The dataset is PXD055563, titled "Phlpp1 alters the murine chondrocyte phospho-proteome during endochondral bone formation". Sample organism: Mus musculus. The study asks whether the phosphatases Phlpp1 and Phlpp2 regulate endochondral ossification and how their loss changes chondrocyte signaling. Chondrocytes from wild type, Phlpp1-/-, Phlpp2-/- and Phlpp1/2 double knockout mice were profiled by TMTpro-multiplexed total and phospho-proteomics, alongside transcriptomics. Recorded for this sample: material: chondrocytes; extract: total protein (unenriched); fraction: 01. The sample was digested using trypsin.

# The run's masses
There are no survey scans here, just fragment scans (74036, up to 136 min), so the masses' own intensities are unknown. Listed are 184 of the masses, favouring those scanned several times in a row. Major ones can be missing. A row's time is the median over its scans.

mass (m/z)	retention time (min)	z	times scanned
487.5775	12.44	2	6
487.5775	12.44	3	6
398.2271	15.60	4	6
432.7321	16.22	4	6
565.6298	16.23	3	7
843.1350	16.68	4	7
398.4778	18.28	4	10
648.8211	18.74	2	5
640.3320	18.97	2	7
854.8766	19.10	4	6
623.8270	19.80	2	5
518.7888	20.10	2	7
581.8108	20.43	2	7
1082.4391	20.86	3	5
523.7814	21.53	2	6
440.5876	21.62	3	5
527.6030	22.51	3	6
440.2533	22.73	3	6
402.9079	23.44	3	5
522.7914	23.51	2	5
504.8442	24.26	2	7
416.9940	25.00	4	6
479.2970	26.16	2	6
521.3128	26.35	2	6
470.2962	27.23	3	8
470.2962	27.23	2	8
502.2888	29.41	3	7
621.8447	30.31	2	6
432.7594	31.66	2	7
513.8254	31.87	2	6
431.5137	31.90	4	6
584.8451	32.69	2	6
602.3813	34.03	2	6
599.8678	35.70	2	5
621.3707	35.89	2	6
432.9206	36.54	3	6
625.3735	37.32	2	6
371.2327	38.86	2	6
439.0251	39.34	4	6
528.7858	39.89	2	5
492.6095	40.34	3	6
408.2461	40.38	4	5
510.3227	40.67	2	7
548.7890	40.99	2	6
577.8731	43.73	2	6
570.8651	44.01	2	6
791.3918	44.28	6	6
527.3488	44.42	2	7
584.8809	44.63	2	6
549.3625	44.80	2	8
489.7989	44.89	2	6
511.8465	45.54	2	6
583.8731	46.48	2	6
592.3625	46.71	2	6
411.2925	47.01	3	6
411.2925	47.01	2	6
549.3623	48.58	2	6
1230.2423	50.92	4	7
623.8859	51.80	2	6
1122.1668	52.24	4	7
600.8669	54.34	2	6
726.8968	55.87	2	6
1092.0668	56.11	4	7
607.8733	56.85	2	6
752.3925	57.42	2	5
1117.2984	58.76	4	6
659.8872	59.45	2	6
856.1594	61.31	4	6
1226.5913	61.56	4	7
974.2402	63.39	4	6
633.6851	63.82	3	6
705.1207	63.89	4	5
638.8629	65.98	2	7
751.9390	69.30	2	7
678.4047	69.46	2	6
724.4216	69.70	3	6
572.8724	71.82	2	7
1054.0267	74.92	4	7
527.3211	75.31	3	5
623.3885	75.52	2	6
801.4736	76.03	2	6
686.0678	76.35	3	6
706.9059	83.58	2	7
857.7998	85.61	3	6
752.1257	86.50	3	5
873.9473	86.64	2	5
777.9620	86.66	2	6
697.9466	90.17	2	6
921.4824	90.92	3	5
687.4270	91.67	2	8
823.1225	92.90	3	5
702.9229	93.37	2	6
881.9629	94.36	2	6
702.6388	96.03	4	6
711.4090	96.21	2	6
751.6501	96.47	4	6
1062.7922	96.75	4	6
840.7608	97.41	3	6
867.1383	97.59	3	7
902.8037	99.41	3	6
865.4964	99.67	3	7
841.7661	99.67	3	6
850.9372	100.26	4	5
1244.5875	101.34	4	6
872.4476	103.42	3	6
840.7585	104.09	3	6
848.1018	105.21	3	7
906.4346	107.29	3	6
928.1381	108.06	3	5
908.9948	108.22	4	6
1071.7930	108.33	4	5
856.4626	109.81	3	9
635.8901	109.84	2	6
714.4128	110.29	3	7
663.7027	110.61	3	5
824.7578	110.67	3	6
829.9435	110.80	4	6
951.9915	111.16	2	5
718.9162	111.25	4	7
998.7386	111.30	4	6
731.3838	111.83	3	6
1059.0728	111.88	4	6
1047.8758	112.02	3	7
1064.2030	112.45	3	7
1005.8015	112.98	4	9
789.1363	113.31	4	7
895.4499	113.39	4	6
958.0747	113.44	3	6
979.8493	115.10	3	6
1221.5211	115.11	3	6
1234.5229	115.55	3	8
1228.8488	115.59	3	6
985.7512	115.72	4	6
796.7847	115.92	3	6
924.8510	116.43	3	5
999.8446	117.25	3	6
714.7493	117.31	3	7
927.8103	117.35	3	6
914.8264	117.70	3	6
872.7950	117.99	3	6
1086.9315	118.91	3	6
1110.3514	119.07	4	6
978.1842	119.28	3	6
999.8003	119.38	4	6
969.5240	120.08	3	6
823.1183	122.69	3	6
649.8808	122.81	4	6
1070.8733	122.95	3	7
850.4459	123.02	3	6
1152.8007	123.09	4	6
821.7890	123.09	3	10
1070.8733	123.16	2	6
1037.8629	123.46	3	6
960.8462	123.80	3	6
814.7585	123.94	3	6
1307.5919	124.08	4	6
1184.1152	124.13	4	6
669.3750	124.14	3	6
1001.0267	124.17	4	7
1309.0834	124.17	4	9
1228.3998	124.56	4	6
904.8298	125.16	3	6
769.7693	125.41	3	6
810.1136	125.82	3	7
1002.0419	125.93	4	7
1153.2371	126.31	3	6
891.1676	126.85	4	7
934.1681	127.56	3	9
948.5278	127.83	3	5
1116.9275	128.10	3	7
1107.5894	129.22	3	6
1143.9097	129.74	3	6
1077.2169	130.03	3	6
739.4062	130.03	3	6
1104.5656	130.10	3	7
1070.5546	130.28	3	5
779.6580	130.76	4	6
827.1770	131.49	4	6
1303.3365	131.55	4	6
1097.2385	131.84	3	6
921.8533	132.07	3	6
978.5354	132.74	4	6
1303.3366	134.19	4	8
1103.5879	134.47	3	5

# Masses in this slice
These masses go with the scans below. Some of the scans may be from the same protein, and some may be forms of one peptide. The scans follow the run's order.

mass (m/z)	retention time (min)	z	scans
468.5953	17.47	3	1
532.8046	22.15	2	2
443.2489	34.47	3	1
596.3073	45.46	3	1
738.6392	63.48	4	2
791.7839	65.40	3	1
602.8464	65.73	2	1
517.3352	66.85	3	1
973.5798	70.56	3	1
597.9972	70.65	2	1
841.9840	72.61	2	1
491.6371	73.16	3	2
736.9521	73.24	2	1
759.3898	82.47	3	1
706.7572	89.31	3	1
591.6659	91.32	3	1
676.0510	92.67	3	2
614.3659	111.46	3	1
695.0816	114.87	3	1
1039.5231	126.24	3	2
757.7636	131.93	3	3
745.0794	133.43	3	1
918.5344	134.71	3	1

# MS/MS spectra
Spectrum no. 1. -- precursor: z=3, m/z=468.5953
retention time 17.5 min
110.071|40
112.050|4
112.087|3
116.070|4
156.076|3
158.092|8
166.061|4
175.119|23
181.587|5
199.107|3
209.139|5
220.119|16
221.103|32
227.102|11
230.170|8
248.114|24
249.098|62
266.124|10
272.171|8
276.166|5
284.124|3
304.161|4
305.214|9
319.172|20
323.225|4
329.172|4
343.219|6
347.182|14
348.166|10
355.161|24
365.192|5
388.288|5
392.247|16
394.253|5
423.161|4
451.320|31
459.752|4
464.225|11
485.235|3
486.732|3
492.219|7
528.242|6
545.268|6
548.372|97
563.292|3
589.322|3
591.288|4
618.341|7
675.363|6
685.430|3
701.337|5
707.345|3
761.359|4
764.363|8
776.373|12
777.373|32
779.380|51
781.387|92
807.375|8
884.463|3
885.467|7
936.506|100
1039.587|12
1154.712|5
Call: QHVPEQHPK(tmtpro) 99%
Assignments: y1 at 451.32; y2 at 548.37; y3 at 685.43; y3++ at 343.22; y6 at 1039.59; b2 at 266.12; b3 at 365.19; b5 at 591.29; b2-H2O at 248.11; b2-NH3 at 249.10; b3-H2O at 347.18; b3-NH3 at 348.17; b6-H2O at 701.34; a5 at 563.29; internal PEQ at 355.16; internal PEQH at 492.22; immonium H at 110.07; intact tag at 305.21

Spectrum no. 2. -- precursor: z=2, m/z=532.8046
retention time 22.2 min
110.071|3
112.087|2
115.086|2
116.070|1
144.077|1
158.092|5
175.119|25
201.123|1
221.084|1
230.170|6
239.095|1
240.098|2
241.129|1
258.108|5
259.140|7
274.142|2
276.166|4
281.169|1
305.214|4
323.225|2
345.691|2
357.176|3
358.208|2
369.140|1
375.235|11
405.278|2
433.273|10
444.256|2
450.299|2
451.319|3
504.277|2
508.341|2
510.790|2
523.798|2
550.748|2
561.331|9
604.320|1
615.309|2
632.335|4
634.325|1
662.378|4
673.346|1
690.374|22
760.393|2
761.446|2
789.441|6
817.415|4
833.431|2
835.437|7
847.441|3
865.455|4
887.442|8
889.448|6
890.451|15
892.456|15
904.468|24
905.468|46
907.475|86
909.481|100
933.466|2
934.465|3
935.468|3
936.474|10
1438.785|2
Call: (tmtpro)-GAQEVTR 25%; else (tmtpro)-QGAEVTR 20%; else something else 55%
Assignments under the best match: y1 at 175.12; y2 at 276.17; y3 at 375.24; y4 at 504.28; y5 at 632.34; b2 at 433.27; b3 at 561.33; b4 at 690.37; b5 at 789.44; y1-NH3 at 158.09; y2-NH3 at 259.14; y3-NH3 at 358.21; y5-NH3 at 615.31; b4-NH3 at 673.35; a2 at 405.28; a4 at 662.38; a5 at 761.45; parent-H2O++ at 523.80; internal QEV at 357.18; immonium R-NH3 at 112.09; intact tag at 305.21

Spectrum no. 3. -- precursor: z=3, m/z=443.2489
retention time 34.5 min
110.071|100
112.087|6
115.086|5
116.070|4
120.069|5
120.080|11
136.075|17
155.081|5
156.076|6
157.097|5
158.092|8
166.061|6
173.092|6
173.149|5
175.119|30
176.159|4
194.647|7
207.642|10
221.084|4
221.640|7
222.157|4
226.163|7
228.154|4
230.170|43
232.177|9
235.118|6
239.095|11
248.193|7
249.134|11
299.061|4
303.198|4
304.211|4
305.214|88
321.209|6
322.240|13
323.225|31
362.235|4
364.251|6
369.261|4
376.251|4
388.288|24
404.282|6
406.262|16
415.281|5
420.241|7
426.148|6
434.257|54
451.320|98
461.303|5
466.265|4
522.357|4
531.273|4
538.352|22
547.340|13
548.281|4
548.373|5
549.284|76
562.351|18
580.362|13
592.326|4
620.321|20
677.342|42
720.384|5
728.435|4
Call: (tmtpro)-EDAGAEK(tmtpro) 99%
Assignments: y1 at 451.32; y1++ at 226.16; y2 at 580.36; b1 at 434.26; b2 at 549.28; b3 at 620.32; b4 at 677.34; y2-H2O at 562.35; b2-H2O at 531.27; a1 at 406.26; a3 at 592.33; intact tag at 305.21

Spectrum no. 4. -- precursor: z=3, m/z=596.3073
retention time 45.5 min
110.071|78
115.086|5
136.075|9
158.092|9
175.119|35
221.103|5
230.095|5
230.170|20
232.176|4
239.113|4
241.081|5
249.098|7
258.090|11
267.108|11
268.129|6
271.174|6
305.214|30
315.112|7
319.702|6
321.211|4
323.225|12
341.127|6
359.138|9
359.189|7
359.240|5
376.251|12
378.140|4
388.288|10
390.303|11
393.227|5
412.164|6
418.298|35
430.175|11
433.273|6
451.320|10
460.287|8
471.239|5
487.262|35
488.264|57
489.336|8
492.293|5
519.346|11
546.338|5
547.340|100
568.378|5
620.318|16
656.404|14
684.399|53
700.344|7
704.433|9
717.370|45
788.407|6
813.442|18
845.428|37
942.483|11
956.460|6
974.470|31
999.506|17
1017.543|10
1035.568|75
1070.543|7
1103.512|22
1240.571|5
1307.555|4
Call: (tmtpro)-LEHEEGAPC(cam)TAIR 99%
Assignments: y1 at 175.12; y3 at 359.24; y4 at 460.29; y5 at 620.32; y6 at 717.37; y6++ at 359.19; y7 at 788.41; y8 at 845.43; y9 at 974.47; y10 at 1103.51; y11 at 1240.57; b1 at 418.30; b2 at 547.34; b3 at 684.40; b4 at 813.44; b5 at 942.48; b6 at 999.51; b7 at 1070.54; y1-NH3 at 158.09; y2-NH3 at 271.17; y6-NH3 at 700.34; y9-H2O at 956.46; a1 at 390.30; a2 at 519.35; a3 at 656.40; internal PC(cam)-CO at 230.10; internal EH-CO at 239.11; internal EH-H2O at 249.10; internal PC(cam) at 258.09; internal EH at 267.11; internal PC(cam)T-H2O at 341.13; internal PC(cam)T at 359.14; internal APC(cam)T at 430.18; immonium H at 110.07; intact tag at 305.21

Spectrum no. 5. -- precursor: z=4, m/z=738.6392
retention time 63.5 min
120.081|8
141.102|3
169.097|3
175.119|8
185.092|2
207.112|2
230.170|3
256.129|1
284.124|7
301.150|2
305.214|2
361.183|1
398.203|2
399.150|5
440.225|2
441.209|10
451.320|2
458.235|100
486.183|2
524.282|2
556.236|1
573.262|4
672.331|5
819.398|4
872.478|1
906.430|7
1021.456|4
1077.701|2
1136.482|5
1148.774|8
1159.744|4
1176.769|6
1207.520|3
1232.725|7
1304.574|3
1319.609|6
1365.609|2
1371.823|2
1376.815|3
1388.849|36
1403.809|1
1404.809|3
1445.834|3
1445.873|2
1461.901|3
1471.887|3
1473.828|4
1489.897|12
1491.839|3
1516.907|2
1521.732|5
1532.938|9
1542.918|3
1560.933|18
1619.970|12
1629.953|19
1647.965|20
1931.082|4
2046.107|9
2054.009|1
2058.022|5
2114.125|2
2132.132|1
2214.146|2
Call: (tmtpro)-RK(tmtpro)PSVPDTASPADDSFVDPGER 99%
Assignments: y1 at 175.12; y3 at 361.18; y4 at 458.24; y5 at 573.26; y6 at 672.33; y7 at 819.40; y8 at 906.43; y9 at 1021.46; y10 at 1136.48; y11 at 1207.52; y12 at 1304.57; b4 at 1077.70; b5 at 1176.77; b7 at 1388.85; b8 at 1489.90; b9 at 1560.93; b10 at 1647.97; b13 at 1931.08; b14 at 2046.11; y4-H2O at 440.23; y4-NH3 at 441.21; y5-NH3 at 556.24; b5-NH3 at 1159.74; b7-NH3 at 1371.82; b8-H2O at 1471.89; b9-H2O at 1542.92; b10-H2O at 1629.95; a5 at 1148.77; a8 at 1461.90; a9 at 1532.94; a10 at 1619.97; internal PA-CO at 141.10; internal PA at 169.10; internal PS at 185.09; internal ASP at 256.13; internal PAD at 284.12; internal PADD at 399.15; internal PADDS at 486.18; immonium F at 120.08; intact tag at 305.21

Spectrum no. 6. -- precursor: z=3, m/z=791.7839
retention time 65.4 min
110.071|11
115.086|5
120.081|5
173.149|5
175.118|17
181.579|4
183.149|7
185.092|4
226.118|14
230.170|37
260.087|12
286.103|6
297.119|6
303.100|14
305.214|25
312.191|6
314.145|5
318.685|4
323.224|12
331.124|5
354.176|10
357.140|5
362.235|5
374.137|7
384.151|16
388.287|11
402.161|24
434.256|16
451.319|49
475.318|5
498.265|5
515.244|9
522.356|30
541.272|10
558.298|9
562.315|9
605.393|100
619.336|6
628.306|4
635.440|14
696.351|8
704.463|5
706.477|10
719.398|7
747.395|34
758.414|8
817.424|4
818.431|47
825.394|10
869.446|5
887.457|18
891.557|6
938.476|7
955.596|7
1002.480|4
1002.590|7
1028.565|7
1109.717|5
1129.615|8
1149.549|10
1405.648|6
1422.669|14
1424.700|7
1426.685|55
Call: (tmtpro)-EQGQAPITPQQGQALAK(tmtpro) 99%
Assignments: y1 at 451.32; y2 at 522.36; y3 at 635.44; y4 at 706.48; y6 at 891.56; b1 at 434.26; b2 at 562.32; b3 at 619.34; b4 at 747.40; b5 at 818.43; b7 at 1028.57; b8 at 1129.62; y7-NH3 at 1002.59; a4 at 719.40; internal PIT at 312.19; internal QGQ at 314.15; internal PQQ at 354.18; intact tag at 305.21
Looks chimeric with: (tmtpro)-EFDELSPSAQR/2 at m/z 791.91, with y1 at 175.12; y5 at 558.30; b3 at 696.35; y7 at 758.41; b4 at 825.39; y8 at 887.46; b5 at 938.48; y9 at 1002.48; y10 at 1149.55

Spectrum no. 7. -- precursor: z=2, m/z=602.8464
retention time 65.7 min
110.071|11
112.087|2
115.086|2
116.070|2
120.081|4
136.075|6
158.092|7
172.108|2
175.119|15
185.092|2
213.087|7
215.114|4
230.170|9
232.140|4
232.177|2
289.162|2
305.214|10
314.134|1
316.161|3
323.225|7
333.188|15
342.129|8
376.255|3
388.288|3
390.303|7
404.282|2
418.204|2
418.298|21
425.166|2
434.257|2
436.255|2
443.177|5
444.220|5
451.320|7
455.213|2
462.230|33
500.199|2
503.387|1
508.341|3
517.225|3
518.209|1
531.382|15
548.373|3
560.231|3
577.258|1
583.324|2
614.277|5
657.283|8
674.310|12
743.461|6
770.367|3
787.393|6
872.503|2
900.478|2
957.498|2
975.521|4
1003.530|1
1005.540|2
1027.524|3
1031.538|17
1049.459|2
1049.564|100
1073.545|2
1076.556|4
Call: (tmtpro)-LLPDETGR 99%
Assignments: y1 at 175.12; y2 at 232.14; y3 at 333.19; y4 at 462.23; y5 at 577.26; y6 at 674.31; y7 at 787.39; b1 at 418.30; b2 at 531.38; b4 at 743.46; b5 at 872.50; y1-NH3 at 158.09; y2-NH3 at 215.11; y3-NH3 at 316.16; y4-H2O at 444.22; y5-NH3 at 560.23; y6-NH3 at 657.28; y7-NH3 at 770.37; a1 at 390.30; a2 at 503.39; internal PDE at 342.13; internal PDET at 443.18; internal LPDE at 455.21; internal PDETG at 500.20; immonium R-NH3 at 112.09; intact tag at 305.21

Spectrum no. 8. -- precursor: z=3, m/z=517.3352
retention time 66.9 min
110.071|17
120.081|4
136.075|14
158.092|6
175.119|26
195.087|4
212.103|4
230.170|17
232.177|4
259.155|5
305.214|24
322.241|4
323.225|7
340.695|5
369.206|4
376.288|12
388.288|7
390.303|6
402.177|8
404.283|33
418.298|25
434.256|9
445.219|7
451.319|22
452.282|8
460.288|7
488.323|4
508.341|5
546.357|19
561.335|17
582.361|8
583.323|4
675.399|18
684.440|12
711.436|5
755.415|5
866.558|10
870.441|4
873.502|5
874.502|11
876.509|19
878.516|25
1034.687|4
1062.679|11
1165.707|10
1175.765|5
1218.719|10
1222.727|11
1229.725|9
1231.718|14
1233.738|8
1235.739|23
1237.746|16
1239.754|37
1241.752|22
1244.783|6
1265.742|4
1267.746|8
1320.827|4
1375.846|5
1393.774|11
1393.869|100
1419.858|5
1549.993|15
Call: (tmtpro)-EK(tmtpro)PVLSIR 90%
Assignments: y1 at 175.12; y4 at 488.32; y6 at 684.44; b1 at 434.26; b2 at 866.56; b4 at 1062.68; b5 at 1175.77; y1-NH3 at 158.09; b6-H2O at 1244.78; a4 at 1034.69; parent at 1549.99; intact tag at 305.21

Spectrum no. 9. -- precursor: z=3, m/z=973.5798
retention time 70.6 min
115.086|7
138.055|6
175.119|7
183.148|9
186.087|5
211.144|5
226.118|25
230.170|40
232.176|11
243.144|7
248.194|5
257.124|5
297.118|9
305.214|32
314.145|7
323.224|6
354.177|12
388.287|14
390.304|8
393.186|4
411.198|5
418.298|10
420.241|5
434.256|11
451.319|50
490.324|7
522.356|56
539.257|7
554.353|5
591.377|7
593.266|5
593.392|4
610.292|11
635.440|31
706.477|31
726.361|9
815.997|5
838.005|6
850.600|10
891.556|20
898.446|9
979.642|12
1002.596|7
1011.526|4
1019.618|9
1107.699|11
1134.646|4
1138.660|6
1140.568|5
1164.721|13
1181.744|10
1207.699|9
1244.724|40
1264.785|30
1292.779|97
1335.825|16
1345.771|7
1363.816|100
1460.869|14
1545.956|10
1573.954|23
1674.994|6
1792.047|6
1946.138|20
Compared with scan 6, this peptide measures about 545.39 Da heavier. The peaks in common include scan 6's y1, y2, y3, y4 and y6. Shifted by that mass: scan 6's b1 to 979.64 (b3 here), b2 to 1107.70 (b4 here), b3 to 1164.72 (b5 here), b4 to 1292.78 (b6 here), b5 to 1363.82 (b7 here).
Call: (tmtpro)-LK(tmtpro)EQGQAPITPQQGQALAK(tmtpro) 99%
Assignments: y1 at 451.32; y2 at 522.36; y3 at 635.44; y4 at 706.48; y6 at 891.56; y7 at 1019.62; y9 at 1244.72; y10 at 1345.77; b1 at 418.30; b2 at 850.60; b3 at 979.64; b3++ at 490.32; b4 at 1107.70; b4++ at 554.35; b5 at 1164.72; b6 at 1292.78; b7 at 1363.82; b8 at 1460.87; b9 at 1573.95; b10 at 1674.99; b10++ at 838.01; y7-NH3 at 1002.60; a1 at 390.30; a6 at 1264.79; a7 at 1335.83; a9 at 1545.96; internal PI-CO at 183.15; internal QG at 186.09; internal PI at 211.14; internal PQ at 226.12; internal QQ at 257.12; internal QGQ at 314.15; internal PQQ at 354.18; internal PQQG at 411.20; internal PQQGQ at 539.26; internal PQQGQA at 610.29; intact tag at 305.21

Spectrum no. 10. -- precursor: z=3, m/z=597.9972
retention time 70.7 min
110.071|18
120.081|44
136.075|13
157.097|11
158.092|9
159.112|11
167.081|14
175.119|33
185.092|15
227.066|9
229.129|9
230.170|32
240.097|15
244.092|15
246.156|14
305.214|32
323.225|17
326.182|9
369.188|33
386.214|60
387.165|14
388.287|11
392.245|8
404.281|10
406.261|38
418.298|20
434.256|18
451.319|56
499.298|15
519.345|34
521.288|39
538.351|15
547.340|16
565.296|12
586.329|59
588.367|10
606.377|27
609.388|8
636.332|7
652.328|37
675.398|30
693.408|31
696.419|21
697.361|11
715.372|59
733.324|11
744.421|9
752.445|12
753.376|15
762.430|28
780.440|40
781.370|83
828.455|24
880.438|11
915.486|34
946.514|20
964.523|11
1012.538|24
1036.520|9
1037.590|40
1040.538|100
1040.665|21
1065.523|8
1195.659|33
Call: (tmtpro)-TISSSPSIESLPGGR 99%
Assignments: y1 at 175.12; y4 at 386.21; y5 at 499.30; y6 at 586.33; y7 at 715.37; y8 at 828.46; y9 at 915.49; y10 at 1012.54; b1 at 406.26; b2 at 519.35; b3 at 606.38; b4 at 693.41; b5 at 780.44; b7 at 964.52; y1-NH3 at 158.09; y4-NH3 at 369.19; y7-H2O at 697.36; b3-H2O at 588.37; b4-H2O at 675.40; b5-H2O at 762.43; b7-H2O at 946.51; a5 at 752.45; internal SP-CO at 157.10; internal SP-H2O at 167.08; internal SP at 185.09; intact tag at 305.21

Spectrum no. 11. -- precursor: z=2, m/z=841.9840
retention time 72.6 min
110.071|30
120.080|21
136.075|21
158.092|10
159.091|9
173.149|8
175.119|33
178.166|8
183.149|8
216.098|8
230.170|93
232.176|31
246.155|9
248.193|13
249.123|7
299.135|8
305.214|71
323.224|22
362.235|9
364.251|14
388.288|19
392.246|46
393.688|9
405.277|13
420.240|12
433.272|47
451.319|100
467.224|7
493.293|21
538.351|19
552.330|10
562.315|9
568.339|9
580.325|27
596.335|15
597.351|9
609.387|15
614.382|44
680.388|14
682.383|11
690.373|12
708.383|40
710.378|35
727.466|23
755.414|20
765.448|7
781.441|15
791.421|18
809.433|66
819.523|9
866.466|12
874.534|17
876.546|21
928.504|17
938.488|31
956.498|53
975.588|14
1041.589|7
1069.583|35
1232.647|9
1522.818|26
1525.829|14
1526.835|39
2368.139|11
Call: (tmtpro)-STSQTFIYK(tmtpro) 99%
Assignments: y1 at 451.32; y2 at 614.38; y3 at 727.47; y4 at 874.53; y5 at 975.59; y6++ at 552.33; b1 at 392.25; b2 at 493.29; b3 at 580.33; b4 at 708.38; b5 at 809.43; b6 at 956.50; b7 at 1069.58; b8 at 1232.65; y2-NH3 at 597.35; b3-H2O at 562.32; b4-H2O at 690.37; b5-H2O at 791.42; b6-H2O at 938.49; a1 at 364.25; a4 at 680.39; a5 at 781.44; a6 at 928.50; a7 at 1041.59; internal SQ at 216.10; internal TF at 249.12; immonium F at 120.08; immonium Y at 136.08; intact tag at 305.21

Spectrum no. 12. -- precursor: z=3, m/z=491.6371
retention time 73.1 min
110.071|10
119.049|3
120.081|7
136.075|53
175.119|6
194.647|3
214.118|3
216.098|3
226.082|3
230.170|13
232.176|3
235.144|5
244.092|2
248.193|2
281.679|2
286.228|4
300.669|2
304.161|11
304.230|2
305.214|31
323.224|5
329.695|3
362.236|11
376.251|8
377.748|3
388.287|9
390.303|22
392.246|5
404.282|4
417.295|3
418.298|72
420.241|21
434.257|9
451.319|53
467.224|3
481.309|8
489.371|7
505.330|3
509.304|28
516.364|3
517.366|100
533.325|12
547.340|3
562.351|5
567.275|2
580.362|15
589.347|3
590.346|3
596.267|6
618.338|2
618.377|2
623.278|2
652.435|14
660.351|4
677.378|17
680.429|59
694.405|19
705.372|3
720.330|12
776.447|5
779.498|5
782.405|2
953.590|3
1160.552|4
Call: (tmtpro)-IVYVNEK(tmtpro) 99%
Assignments: y1 at 451.32; y2 at 580.36; y3 at 694.41; b1 at 418.30; b2 at 517.37; b3 at 680.43; b4 at 779.50; y2-H2O at 562.35; y2-H2O++ at 281.68; y3-NH3 at 677.38; y4-NH3 at 776.45; a1 at 390.30; a2 at 489.37; a3 at 652.44; internal VN at 214.12; internal NE-CO at 216.10; internal NE-H2O at 226.08; internal NE at 244.09; immonium Y at 136.08; intact tag at 305.21

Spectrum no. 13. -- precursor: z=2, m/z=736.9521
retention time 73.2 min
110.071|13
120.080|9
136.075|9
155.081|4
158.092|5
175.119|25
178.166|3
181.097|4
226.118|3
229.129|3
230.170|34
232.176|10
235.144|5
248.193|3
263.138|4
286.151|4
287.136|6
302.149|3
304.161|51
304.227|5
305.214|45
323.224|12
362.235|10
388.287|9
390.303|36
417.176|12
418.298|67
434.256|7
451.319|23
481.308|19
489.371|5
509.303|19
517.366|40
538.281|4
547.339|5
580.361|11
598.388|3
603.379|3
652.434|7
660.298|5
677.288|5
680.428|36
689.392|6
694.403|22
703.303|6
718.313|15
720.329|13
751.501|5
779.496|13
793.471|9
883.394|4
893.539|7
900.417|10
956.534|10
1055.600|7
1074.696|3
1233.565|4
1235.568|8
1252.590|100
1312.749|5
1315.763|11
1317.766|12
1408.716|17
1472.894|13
The same neutral mass as scan 12, in a different charge state and at about the same time. The peaks in common include that scan's b1, b2, b3, b4, y1, y2 and y3.
Call: (tmtpro)-IVYVNEK(tmtpro) 99%
Assignments: y1 at 451.32; y2 at 580.36; y3 at 694.40; y4 at 793.47; y5 at 956.53; y6 at 1055.60; b1 at 418.30; b2 at 517.37; b3 at 680.43; b4 at 779.50; b5 at 893.54; a1 at 390.30; a2 at 489.37; a3 at 652.43; a4 at 751.50; parent at 1472.89; immonium Y at 136.08; intact tag at 305.21

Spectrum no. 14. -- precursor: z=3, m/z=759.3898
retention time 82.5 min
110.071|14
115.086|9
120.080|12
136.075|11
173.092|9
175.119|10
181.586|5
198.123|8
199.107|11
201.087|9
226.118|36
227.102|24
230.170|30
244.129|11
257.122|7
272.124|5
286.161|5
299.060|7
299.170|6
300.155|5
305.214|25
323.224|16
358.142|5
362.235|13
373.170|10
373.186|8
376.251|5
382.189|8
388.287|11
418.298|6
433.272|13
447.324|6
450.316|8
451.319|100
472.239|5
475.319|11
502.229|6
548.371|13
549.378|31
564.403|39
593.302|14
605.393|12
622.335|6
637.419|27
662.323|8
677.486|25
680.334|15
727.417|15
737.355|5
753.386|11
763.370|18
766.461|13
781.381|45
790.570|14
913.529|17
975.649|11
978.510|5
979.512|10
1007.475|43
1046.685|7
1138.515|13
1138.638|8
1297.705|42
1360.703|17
Call: (tmtpro)-GAC(cam)STPEMPQFESVK(tmtpro) 99%
Assignments: y1 at 451.32; y3 at 637.42; y4 at 766.46; y5 at 913.53; y7 at 1138.64; b1 at 362.24; b2 at 433.27; b3 at 593.30; b4 at 680.33; b5 at 781.38; b7 at 1007.48; b8 at 1138.52; b4-H2O at 662.32; b5-H2O at 763.37; parent-H2O+++ at 753.39; internal PEM at 358.14; internal PQF at 373.19; internal PQFE at 502.23; immonium F at 120.08; intact tag at 305.21

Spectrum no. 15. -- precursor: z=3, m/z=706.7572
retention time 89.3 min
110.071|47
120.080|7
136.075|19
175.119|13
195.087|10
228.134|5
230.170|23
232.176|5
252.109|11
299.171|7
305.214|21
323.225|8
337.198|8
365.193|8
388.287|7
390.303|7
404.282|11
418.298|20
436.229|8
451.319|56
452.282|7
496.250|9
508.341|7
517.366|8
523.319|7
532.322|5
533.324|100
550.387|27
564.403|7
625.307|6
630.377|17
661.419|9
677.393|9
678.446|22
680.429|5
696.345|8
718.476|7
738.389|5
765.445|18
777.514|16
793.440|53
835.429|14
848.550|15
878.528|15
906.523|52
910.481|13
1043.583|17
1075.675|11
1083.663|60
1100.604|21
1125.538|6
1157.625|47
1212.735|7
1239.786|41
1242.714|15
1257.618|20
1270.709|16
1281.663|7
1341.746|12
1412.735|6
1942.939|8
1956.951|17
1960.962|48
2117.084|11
Call: (tmtpro)-LDPYLHGGIAVQVK(tmtpro) 99%
Assignments: y1 at 451.32; y2 at 550.39; y3 at 678.45; y4 at 777.51; y5 at 848.55; y8 at 1075.68; y9 at 1212.74; b1 at 418.30; b2 at 533.32; b3 at 630.38; b4 at 793.44; b5 at 906.52; b6 at 1043.58; b7 at 1100.60; b8 at 1157.63; b9 at 1270.71; b10 at 1341.75; y3-NH3 at 661.42; a1 at 390.30; a4 at 765.45; a5 at 878.53; a9 at 1242.71; internal HG at 195.09; internal VQ at 228.13; internal HGG at 252.11; internal AVQ at 299.17; internal LHGG at 365.19; internal PYLHGG at 625.31; immonium H at 110.07; immonium Y at 136.08; intact tag at 305.21

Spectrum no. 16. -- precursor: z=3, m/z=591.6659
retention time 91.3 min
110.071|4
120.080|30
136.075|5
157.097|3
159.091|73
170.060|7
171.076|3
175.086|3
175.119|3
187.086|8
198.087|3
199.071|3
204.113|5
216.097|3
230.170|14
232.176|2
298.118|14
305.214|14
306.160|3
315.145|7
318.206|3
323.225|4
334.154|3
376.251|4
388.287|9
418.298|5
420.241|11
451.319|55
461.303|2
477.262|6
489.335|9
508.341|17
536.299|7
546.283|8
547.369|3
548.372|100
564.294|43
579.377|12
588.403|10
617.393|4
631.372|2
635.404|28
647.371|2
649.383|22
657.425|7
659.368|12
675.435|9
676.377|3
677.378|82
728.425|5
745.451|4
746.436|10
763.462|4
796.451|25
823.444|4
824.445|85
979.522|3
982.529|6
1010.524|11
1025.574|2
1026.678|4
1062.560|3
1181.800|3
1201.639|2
Call: (tmtpro)-DGSLFWQSPK(tmtpro) 99%
Assignments: y1 at 451.32; y2 at 548.37; y3 at 635.40; y3++ at 318.21; y4 at 763.46; b1 at 420.24; b2 at 477.26; b3 at 564.29; b4 at 677.38; b5 at 824.45; b6 at 1010.52; y3-H2O at 617.39; y4-H2O at 745.45; y4-NH3 at 746.44; b3-H2O at 546.28; b4-H2O at 659.37; a3 at 536.30; a4 at 649.38; a5 at 796.45; a6 at 982.53; internal QS-H2O at 198.09; internal QS at 216.10; internal FW-CO at 306.16; internal WQ at 315.15; internal FW at 334.15; immonium F at 120.08; immonium W at 159.09; intact tag at 305.21

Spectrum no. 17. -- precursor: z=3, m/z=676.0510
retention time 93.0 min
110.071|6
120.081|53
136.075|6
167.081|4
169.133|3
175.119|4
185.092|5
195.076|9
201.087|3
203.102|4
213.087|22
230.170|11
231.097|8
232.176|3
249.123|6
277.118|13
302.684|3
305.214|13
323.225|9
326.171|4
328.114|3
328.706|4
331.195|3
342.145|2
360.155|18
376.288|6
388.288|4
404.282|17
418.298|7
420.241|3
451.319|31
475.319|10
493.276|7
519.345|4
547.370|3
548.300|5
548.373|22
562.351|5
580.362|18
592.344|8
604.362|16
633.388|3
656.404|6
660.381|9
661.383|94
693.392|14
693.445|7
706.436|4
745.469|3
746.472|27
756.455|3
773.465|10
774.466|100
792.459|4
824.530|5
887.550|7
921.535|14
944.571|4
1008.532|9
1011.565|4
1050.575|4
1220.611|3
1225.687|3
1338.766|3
Call: (tmtpro)-GMVTVTDPDLIEK(tmtpro) 90%
Assignments: y1 at 451.32; y2 at 580.36; y3 at 693.45; b2 at 493.28; b3 at 592.34; b4 at 693.39; b5 at 792.46; b7 at 1008.53; b9 at 1220.61; y2-H2O at 562.35; intact tag at 305.21

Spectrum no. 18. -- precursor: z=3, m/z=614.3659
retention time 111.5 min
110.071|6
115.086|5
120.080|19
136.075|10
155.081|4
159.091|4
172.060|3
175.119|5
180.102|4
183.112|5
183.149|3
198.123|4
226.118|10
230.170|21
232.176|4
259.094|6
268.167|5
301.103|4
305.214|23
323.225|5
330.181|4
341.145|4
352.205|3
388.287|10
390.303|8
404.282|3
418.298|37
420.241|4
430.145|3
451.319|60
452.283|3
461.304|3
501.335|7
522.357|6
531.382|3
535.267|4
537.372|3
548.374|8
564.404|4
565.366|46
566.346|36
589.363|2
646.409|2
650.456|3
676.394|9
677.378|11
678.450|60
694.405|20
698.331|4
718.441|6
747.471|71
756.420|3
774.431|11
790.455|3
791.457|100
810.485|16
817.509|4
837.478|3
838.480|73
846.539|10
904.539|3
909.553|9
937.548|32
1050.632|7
Call: (tmtpro)-LFLC(cam)VLPQDK(tmtpro) 99%
Assignments: y1 at 451.32; y2 at 566.35; y3 at 694.41; y4 at 791.46; y5 at 904.54; b1 at 418.30; b2 at 565.37; b3 at 678.45; b4 at 838.48; b5 at 937.55; b6 at 1050.63; y3-H2O at 676.39; y3-NH3 at 677.38; y4-NH3 at 774.43; a1 at 390.30; a2 at 537.37; a3 at 650.46; a4 at 810.49; a5 at 909.55; internal PQ-CO at 198.12; internal PQ at 226.12; internal PQD at 341.15; immonium F at 120.08; intact tag at 305.21

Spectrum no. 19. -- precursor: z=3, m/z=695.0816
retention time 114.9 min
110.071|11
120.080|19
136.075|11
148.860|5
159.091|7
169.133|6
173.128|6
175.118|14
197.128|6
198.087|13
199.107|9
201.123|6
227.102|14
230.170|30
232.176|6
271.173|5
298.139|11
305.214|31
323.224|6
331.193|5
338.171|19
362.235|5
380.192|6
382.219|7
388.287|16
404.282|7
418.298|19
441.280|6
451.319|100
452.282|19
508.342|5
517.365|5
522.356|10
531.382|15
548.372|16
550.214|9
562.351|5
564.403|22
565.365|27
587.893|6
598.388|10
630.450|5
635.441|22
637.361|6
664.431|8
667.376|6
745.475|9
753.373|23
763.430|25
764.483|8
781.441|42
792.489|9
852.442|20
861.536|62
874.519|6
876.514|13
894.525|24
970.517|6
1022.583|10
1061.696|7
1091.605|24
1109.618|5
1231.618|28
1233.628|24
Call: (tmtpro)-FIESIQSIPEALK(tmtpro) 99%
Assignments: y1 at 451.32; y2 at 564.40; y3 at 635.44; y4 at 764.48; y5 at 861.54; b1 at 452.28; b2 at 565.37; b4 at 781.44; b5 at 894.53; b6 at 1022.58; b7 at 1109.62; b4-H2O at 763.43; b5-H2O at 876.51; b7-H2O at 1091.61; internal SI-CO at 173.13; internal PE-CO at 199.11; internal SI at 201.12; internal PE at 227.10; internal PEA at 298.14; immonium F at 120.08; intact tag at 305.21

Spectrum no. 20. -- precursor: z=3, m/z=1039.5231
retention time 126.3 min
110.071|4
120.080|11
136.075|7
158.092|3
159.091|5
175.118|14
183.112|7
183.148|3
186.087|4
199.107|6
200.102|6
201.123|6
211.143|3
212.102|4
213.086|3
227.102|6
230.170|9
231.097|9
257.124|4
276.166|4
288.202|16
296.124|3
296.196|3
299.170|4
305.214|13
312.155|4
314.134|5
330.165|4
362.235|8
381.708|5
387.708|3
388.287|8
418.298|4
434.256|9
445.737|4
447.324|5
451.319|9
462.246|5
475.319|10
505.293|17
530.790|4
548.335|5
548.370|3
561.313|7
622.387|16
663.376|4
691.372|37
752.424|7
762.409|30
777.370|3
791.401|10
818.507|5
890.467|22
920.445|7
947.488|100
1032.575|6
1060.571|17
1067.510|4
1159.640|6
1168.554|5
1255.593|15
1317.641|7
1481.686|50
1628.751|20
Call: (tmtpro)-EAWAQGLVTEVFPESTFETEVWTR 99%
Assignments: y1 at 175.12; y2 at 276.17; y3 at 462.25; y4 at 561.31; y6 at 791.40; y7 at 920.45; y8 at 1067.51; y9 at 1168.55; y10 at 1255.59; y12 at 1481.69; y13 at 1628.75; b1 at 434.26; b2 at 505.29; b3 at 691.37; b4 at 762.41; b5 at 890.47; b6 at 947.49; b7 at 1060.57; b8 at 1159.64; y1-NH3 at 158.09; a3 at 663.38; a7 at 1032.58; internal VT-H2O at 183.11; internal QG at 186.09; internal PE-CO at 199.11; internal AQ at 200.10; internal VT at 201.12; internal TE-H2O at 213.09; internal PE at 227.10; internal TE at 231.10; internal AQG at 257.12; internal PES-H2O at 296.12; internal QGL at 299.17; internal VTE-H2O at 312.16; internal PES at 314.13; internal VTE at 330.17; immonium F at 120.08; immonium W at 159.09; intact tag at 305.21

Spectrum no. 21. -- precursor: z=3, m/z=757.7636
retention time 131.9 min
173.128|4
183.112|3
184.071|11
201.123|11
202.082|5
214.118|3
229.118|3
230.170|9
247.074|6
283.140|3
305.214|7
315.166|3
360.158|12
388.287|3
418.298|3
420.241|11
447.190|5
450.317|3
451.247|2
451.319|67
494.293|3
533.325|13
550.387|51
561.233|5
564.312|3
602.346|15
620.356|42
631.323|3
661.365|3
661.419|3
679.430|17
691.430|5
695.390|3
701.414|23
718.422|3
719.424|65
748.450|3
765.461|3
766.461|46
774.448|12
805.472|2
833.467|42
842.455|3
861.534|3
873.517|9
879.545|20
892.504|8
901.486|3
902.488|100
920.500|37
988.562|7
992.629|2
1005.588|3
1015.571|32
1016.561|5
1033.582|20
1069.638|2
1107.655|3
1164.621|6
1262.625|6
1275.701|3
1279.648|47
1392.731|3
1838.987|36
Call: (tmtpro)-DLSVNSLMDILSEVK(tmtpro) 99%
Assignments: y1 at 451.32; y2 at 550.39; y3 at 679.43; y4 at 766.46; y5 at 879.55; y6 at 992.63; y7 at 1107.66; b1 at 420.24; b2 at 533.33; b3 at 620.36; b4 at 719.42; b5 at 833.47; b6 at 920.50; b7 at 1033.58; b8 at 1164.62; b9 at 1279.65; b10 at 1392.73; y3-H2O at 661.42; y4-H2O at 748.45; y5-H2O at 861.53; b3-H2O at 602.35; b4-H2O at 701.41; b6-H2O at 902.49; b7-H2O at 1015.57; b7-NH3 at 1016.56; b9-NH3 at 1262.63; a4 at 691.43; a5 at 805.47; a6 at 892.50; a7 at 1005.59; internal LS-CO at 173.13; internal LS-H2O at 183.11; internal NS-H2O at 184.07; internal LS at 201.12; internal NS at 202.08; internal VN at 214.12; internal DI at 229.12; internal MD at 247.07; internal NSL at 315.17; internal LMD at 360.16; internal SLMD at 447.19; intact tag at 305.21

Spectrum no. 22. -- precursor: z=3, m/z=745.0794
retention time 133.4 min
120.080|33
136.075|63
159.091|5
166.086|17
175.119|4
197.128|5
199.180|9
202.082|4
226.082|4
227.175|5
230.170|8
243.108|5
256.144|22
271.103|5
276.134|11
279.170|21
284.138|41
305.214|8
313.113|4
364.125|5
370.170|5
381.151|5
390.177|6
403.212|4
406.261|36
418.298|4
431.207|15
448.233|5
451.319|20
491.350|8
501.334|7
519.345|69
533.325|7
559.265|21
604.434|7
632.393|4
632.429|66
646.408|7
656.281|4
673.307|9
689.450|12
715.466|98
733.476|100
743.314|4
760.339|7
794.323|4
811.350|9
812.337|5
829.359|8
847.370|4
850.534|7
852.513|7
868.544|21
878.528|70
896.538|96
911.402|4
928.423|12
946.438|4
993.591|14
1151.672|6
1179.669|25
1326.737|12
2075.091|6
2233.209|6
Call: (tmtpro)-TIITYPWFQNSSVILF 99%
Assignments: y1 at 166.09; y2 at 279.17; b1 at 406.26; b2 at 519.35; b3 at 632.43; b4 at 733.48; b5 at 896.54; b6 at 993.59; b7 at 1179.67; b8 at 1326.74; b2-H2O at 501.33; b4-H2O at 715.47; b5-H2O at 878.53; a2 at 491.35; a3 at 604.43; a5 at 868.54; a7 at 1151.67; parent at 2233.21; internal II-CO at 199.18; internal NS at 202.08; internal II at 227.18; internal QN at 243.11; internal PW-CO at 256.14; internal FQ at 276.13; internal PW at 284.14; internal FQN at 390.18; internal PWF at 431.21; internal PWFQ at 559.27; internal PWFQN at 673.31; internal PWFQNS at 760.34; immonium F at 120.08; immonium Y at 136.08; immonium W at 159.09; intact tag at 305.21

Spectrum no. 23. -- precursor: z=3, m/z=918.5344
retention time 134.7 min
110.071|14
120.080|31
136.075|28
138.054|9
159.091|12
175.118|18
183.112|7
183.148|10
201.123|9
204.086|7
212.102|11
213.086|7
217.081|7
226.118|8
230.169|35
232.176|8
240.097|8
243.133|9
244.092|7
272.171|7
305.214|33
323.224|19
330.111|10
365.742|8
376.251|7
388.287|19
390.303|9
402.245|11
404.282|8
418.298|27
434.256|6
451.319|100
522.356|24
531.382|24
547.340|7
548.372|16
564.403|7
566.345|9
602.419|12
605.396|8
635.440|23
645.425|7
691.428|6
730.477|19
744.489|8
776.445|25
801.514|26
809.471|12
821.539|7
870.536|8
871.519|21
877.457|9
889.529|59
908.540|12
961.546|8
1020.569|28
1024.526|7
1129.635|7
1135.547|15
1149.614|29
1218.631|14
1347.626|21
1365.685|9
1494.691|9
Call: (tmtpro)-EIAGTLMESEVLEILSVLAK(tmtpro) 99%
Assignments: y1 at 451.32; y2 at 522.36; y3 at 635.44; y5 at 821.54; y9++ at 645.43; b1 at 434.26; b2 at 547.34; b5 at 776.45; b6 at 889.53; b7 at 1020.57; b8 at 1149.61; b10 at 1365.69; b6-H2O at 871.52; b9-H2O at 1218.63; intact tag at 305.21

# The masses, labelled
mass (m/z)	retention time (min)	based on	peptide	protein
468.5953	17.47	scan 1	QHVPEQHPK(tmtpro)	Unc45a
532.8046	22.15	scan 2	(tmtpro)-GAQEVTR (only a guess)	-
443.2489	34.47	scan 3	(tmtpro)-EDAGAEK(tmtpro)	Unc45a
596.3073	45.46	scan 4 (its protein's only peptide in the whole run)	(tmtpro)-LEHEEGAPC(cam)TAIR	Cdk17 (or a close relative) (rests on one peptide)
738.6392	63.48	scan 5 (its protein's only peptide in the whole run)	(tmtpro)-RK(tmtpro)PSVPDTASPADDSFVDPGER	Nck1 (rests on one peptide)
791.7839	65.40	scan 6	(tmtpro)-EQGQAPITPQQGQALAK(tmtpro)	Rhog
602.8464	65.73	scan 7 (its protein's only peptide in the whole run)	(tmtpro)-LLPDETGR	Coil (rests on one peptide)
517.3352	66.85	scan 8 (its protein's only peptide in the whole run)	(tmtpro)-EK(tmtpro)PVLSIR	Chaf1b (rests on one peptide)
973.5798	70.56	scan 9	(tmtpro)-LK(tmtpro)EQGQAPITPQQGQALAK(tmtpro)	Rhog
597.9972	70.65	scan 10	(tmtpro)-TISSSPSIESLPGGR	Tbc1d5
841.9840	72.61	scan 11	(tmtpro)-STSQTFIYK(tmtpro)	Kdm1a
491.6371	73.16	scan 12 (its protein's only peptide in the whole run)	(tmtpro)-IVYVNEK(tmtpro)	Cpe (rests on one peptide)
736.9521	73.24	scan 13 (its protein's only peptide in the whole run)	(tmtpro)-IVYVNEK(tmtpro)	Cpe (rests on one peptide)
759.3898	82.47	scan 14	(tmtpro)-GAC(cam)STPEMPQFESVK(tmtpro)	Epb41l1
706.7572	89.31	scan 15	(tmtpro)-LDPYLHGGIAVQVK(tmtpro)	Uba6
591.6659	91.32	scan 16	(tmtpro)-DGSLFWQSPK(tmtpro)	Uba6
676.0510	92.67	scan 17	(tmtpro)-GMVTVTDPDLIEK(tmtpro)	Uba6
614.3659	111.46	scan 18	(tmtpro)-LFLC(cam)VLPQDK(tmtpro)	Tbc1d5
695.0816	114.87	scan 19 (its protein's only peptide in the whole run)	(tmtpro)-FIESIQSIPEALK(tmtpro)	Rmnd1 (rests on one peptide)
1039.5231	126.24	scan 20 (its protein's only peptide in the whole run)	(tmtpro)-EAWAQGLVTEVFPESTFETEVWTR	Eci3 (or a close relative) (rests on one peptide)
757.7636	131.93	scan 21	(tmtpro)-DLSVNSLMDILSEVK(tmtpro)	Uba6
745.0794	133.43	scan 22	(tmtpro)-TIITYPWFQNSSVILF	Gnaq (or a close relative)
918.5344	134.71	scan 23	(tmtpro)-EIAGTLMESEVLEILSVLAK(tmtpro)	Unc45a

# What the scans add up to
- Scans 1, 3 and 23: 3 peptides of Protein unc-45 homolog A (Unc45a, Q99KD5). These scans cover residues 184-190, 618-626 and 895-914 of its 944 residues.
- Scans 6 and 9: 2 peptides of Rho-related GTP-binding protein RhoG (Rhog, P84096). These scans cover residues 129-147 of its 191 residues.
- Scans 10 and 18: 2 peptides of TBC1 domain family member 5 (Tbc1d5, Q80XQ2). These scans cover residues 93-102 and 559-573 of its 815 residues.
- Scans 15, 16, 17 and 21: 4 peptides of Ubiquitin-like modifier-activating enzyme 6 (Uba6, Q8C7R4). These scans cover residues 279-292, 491-503, 730-739 and 777-791 of its 1053 residues.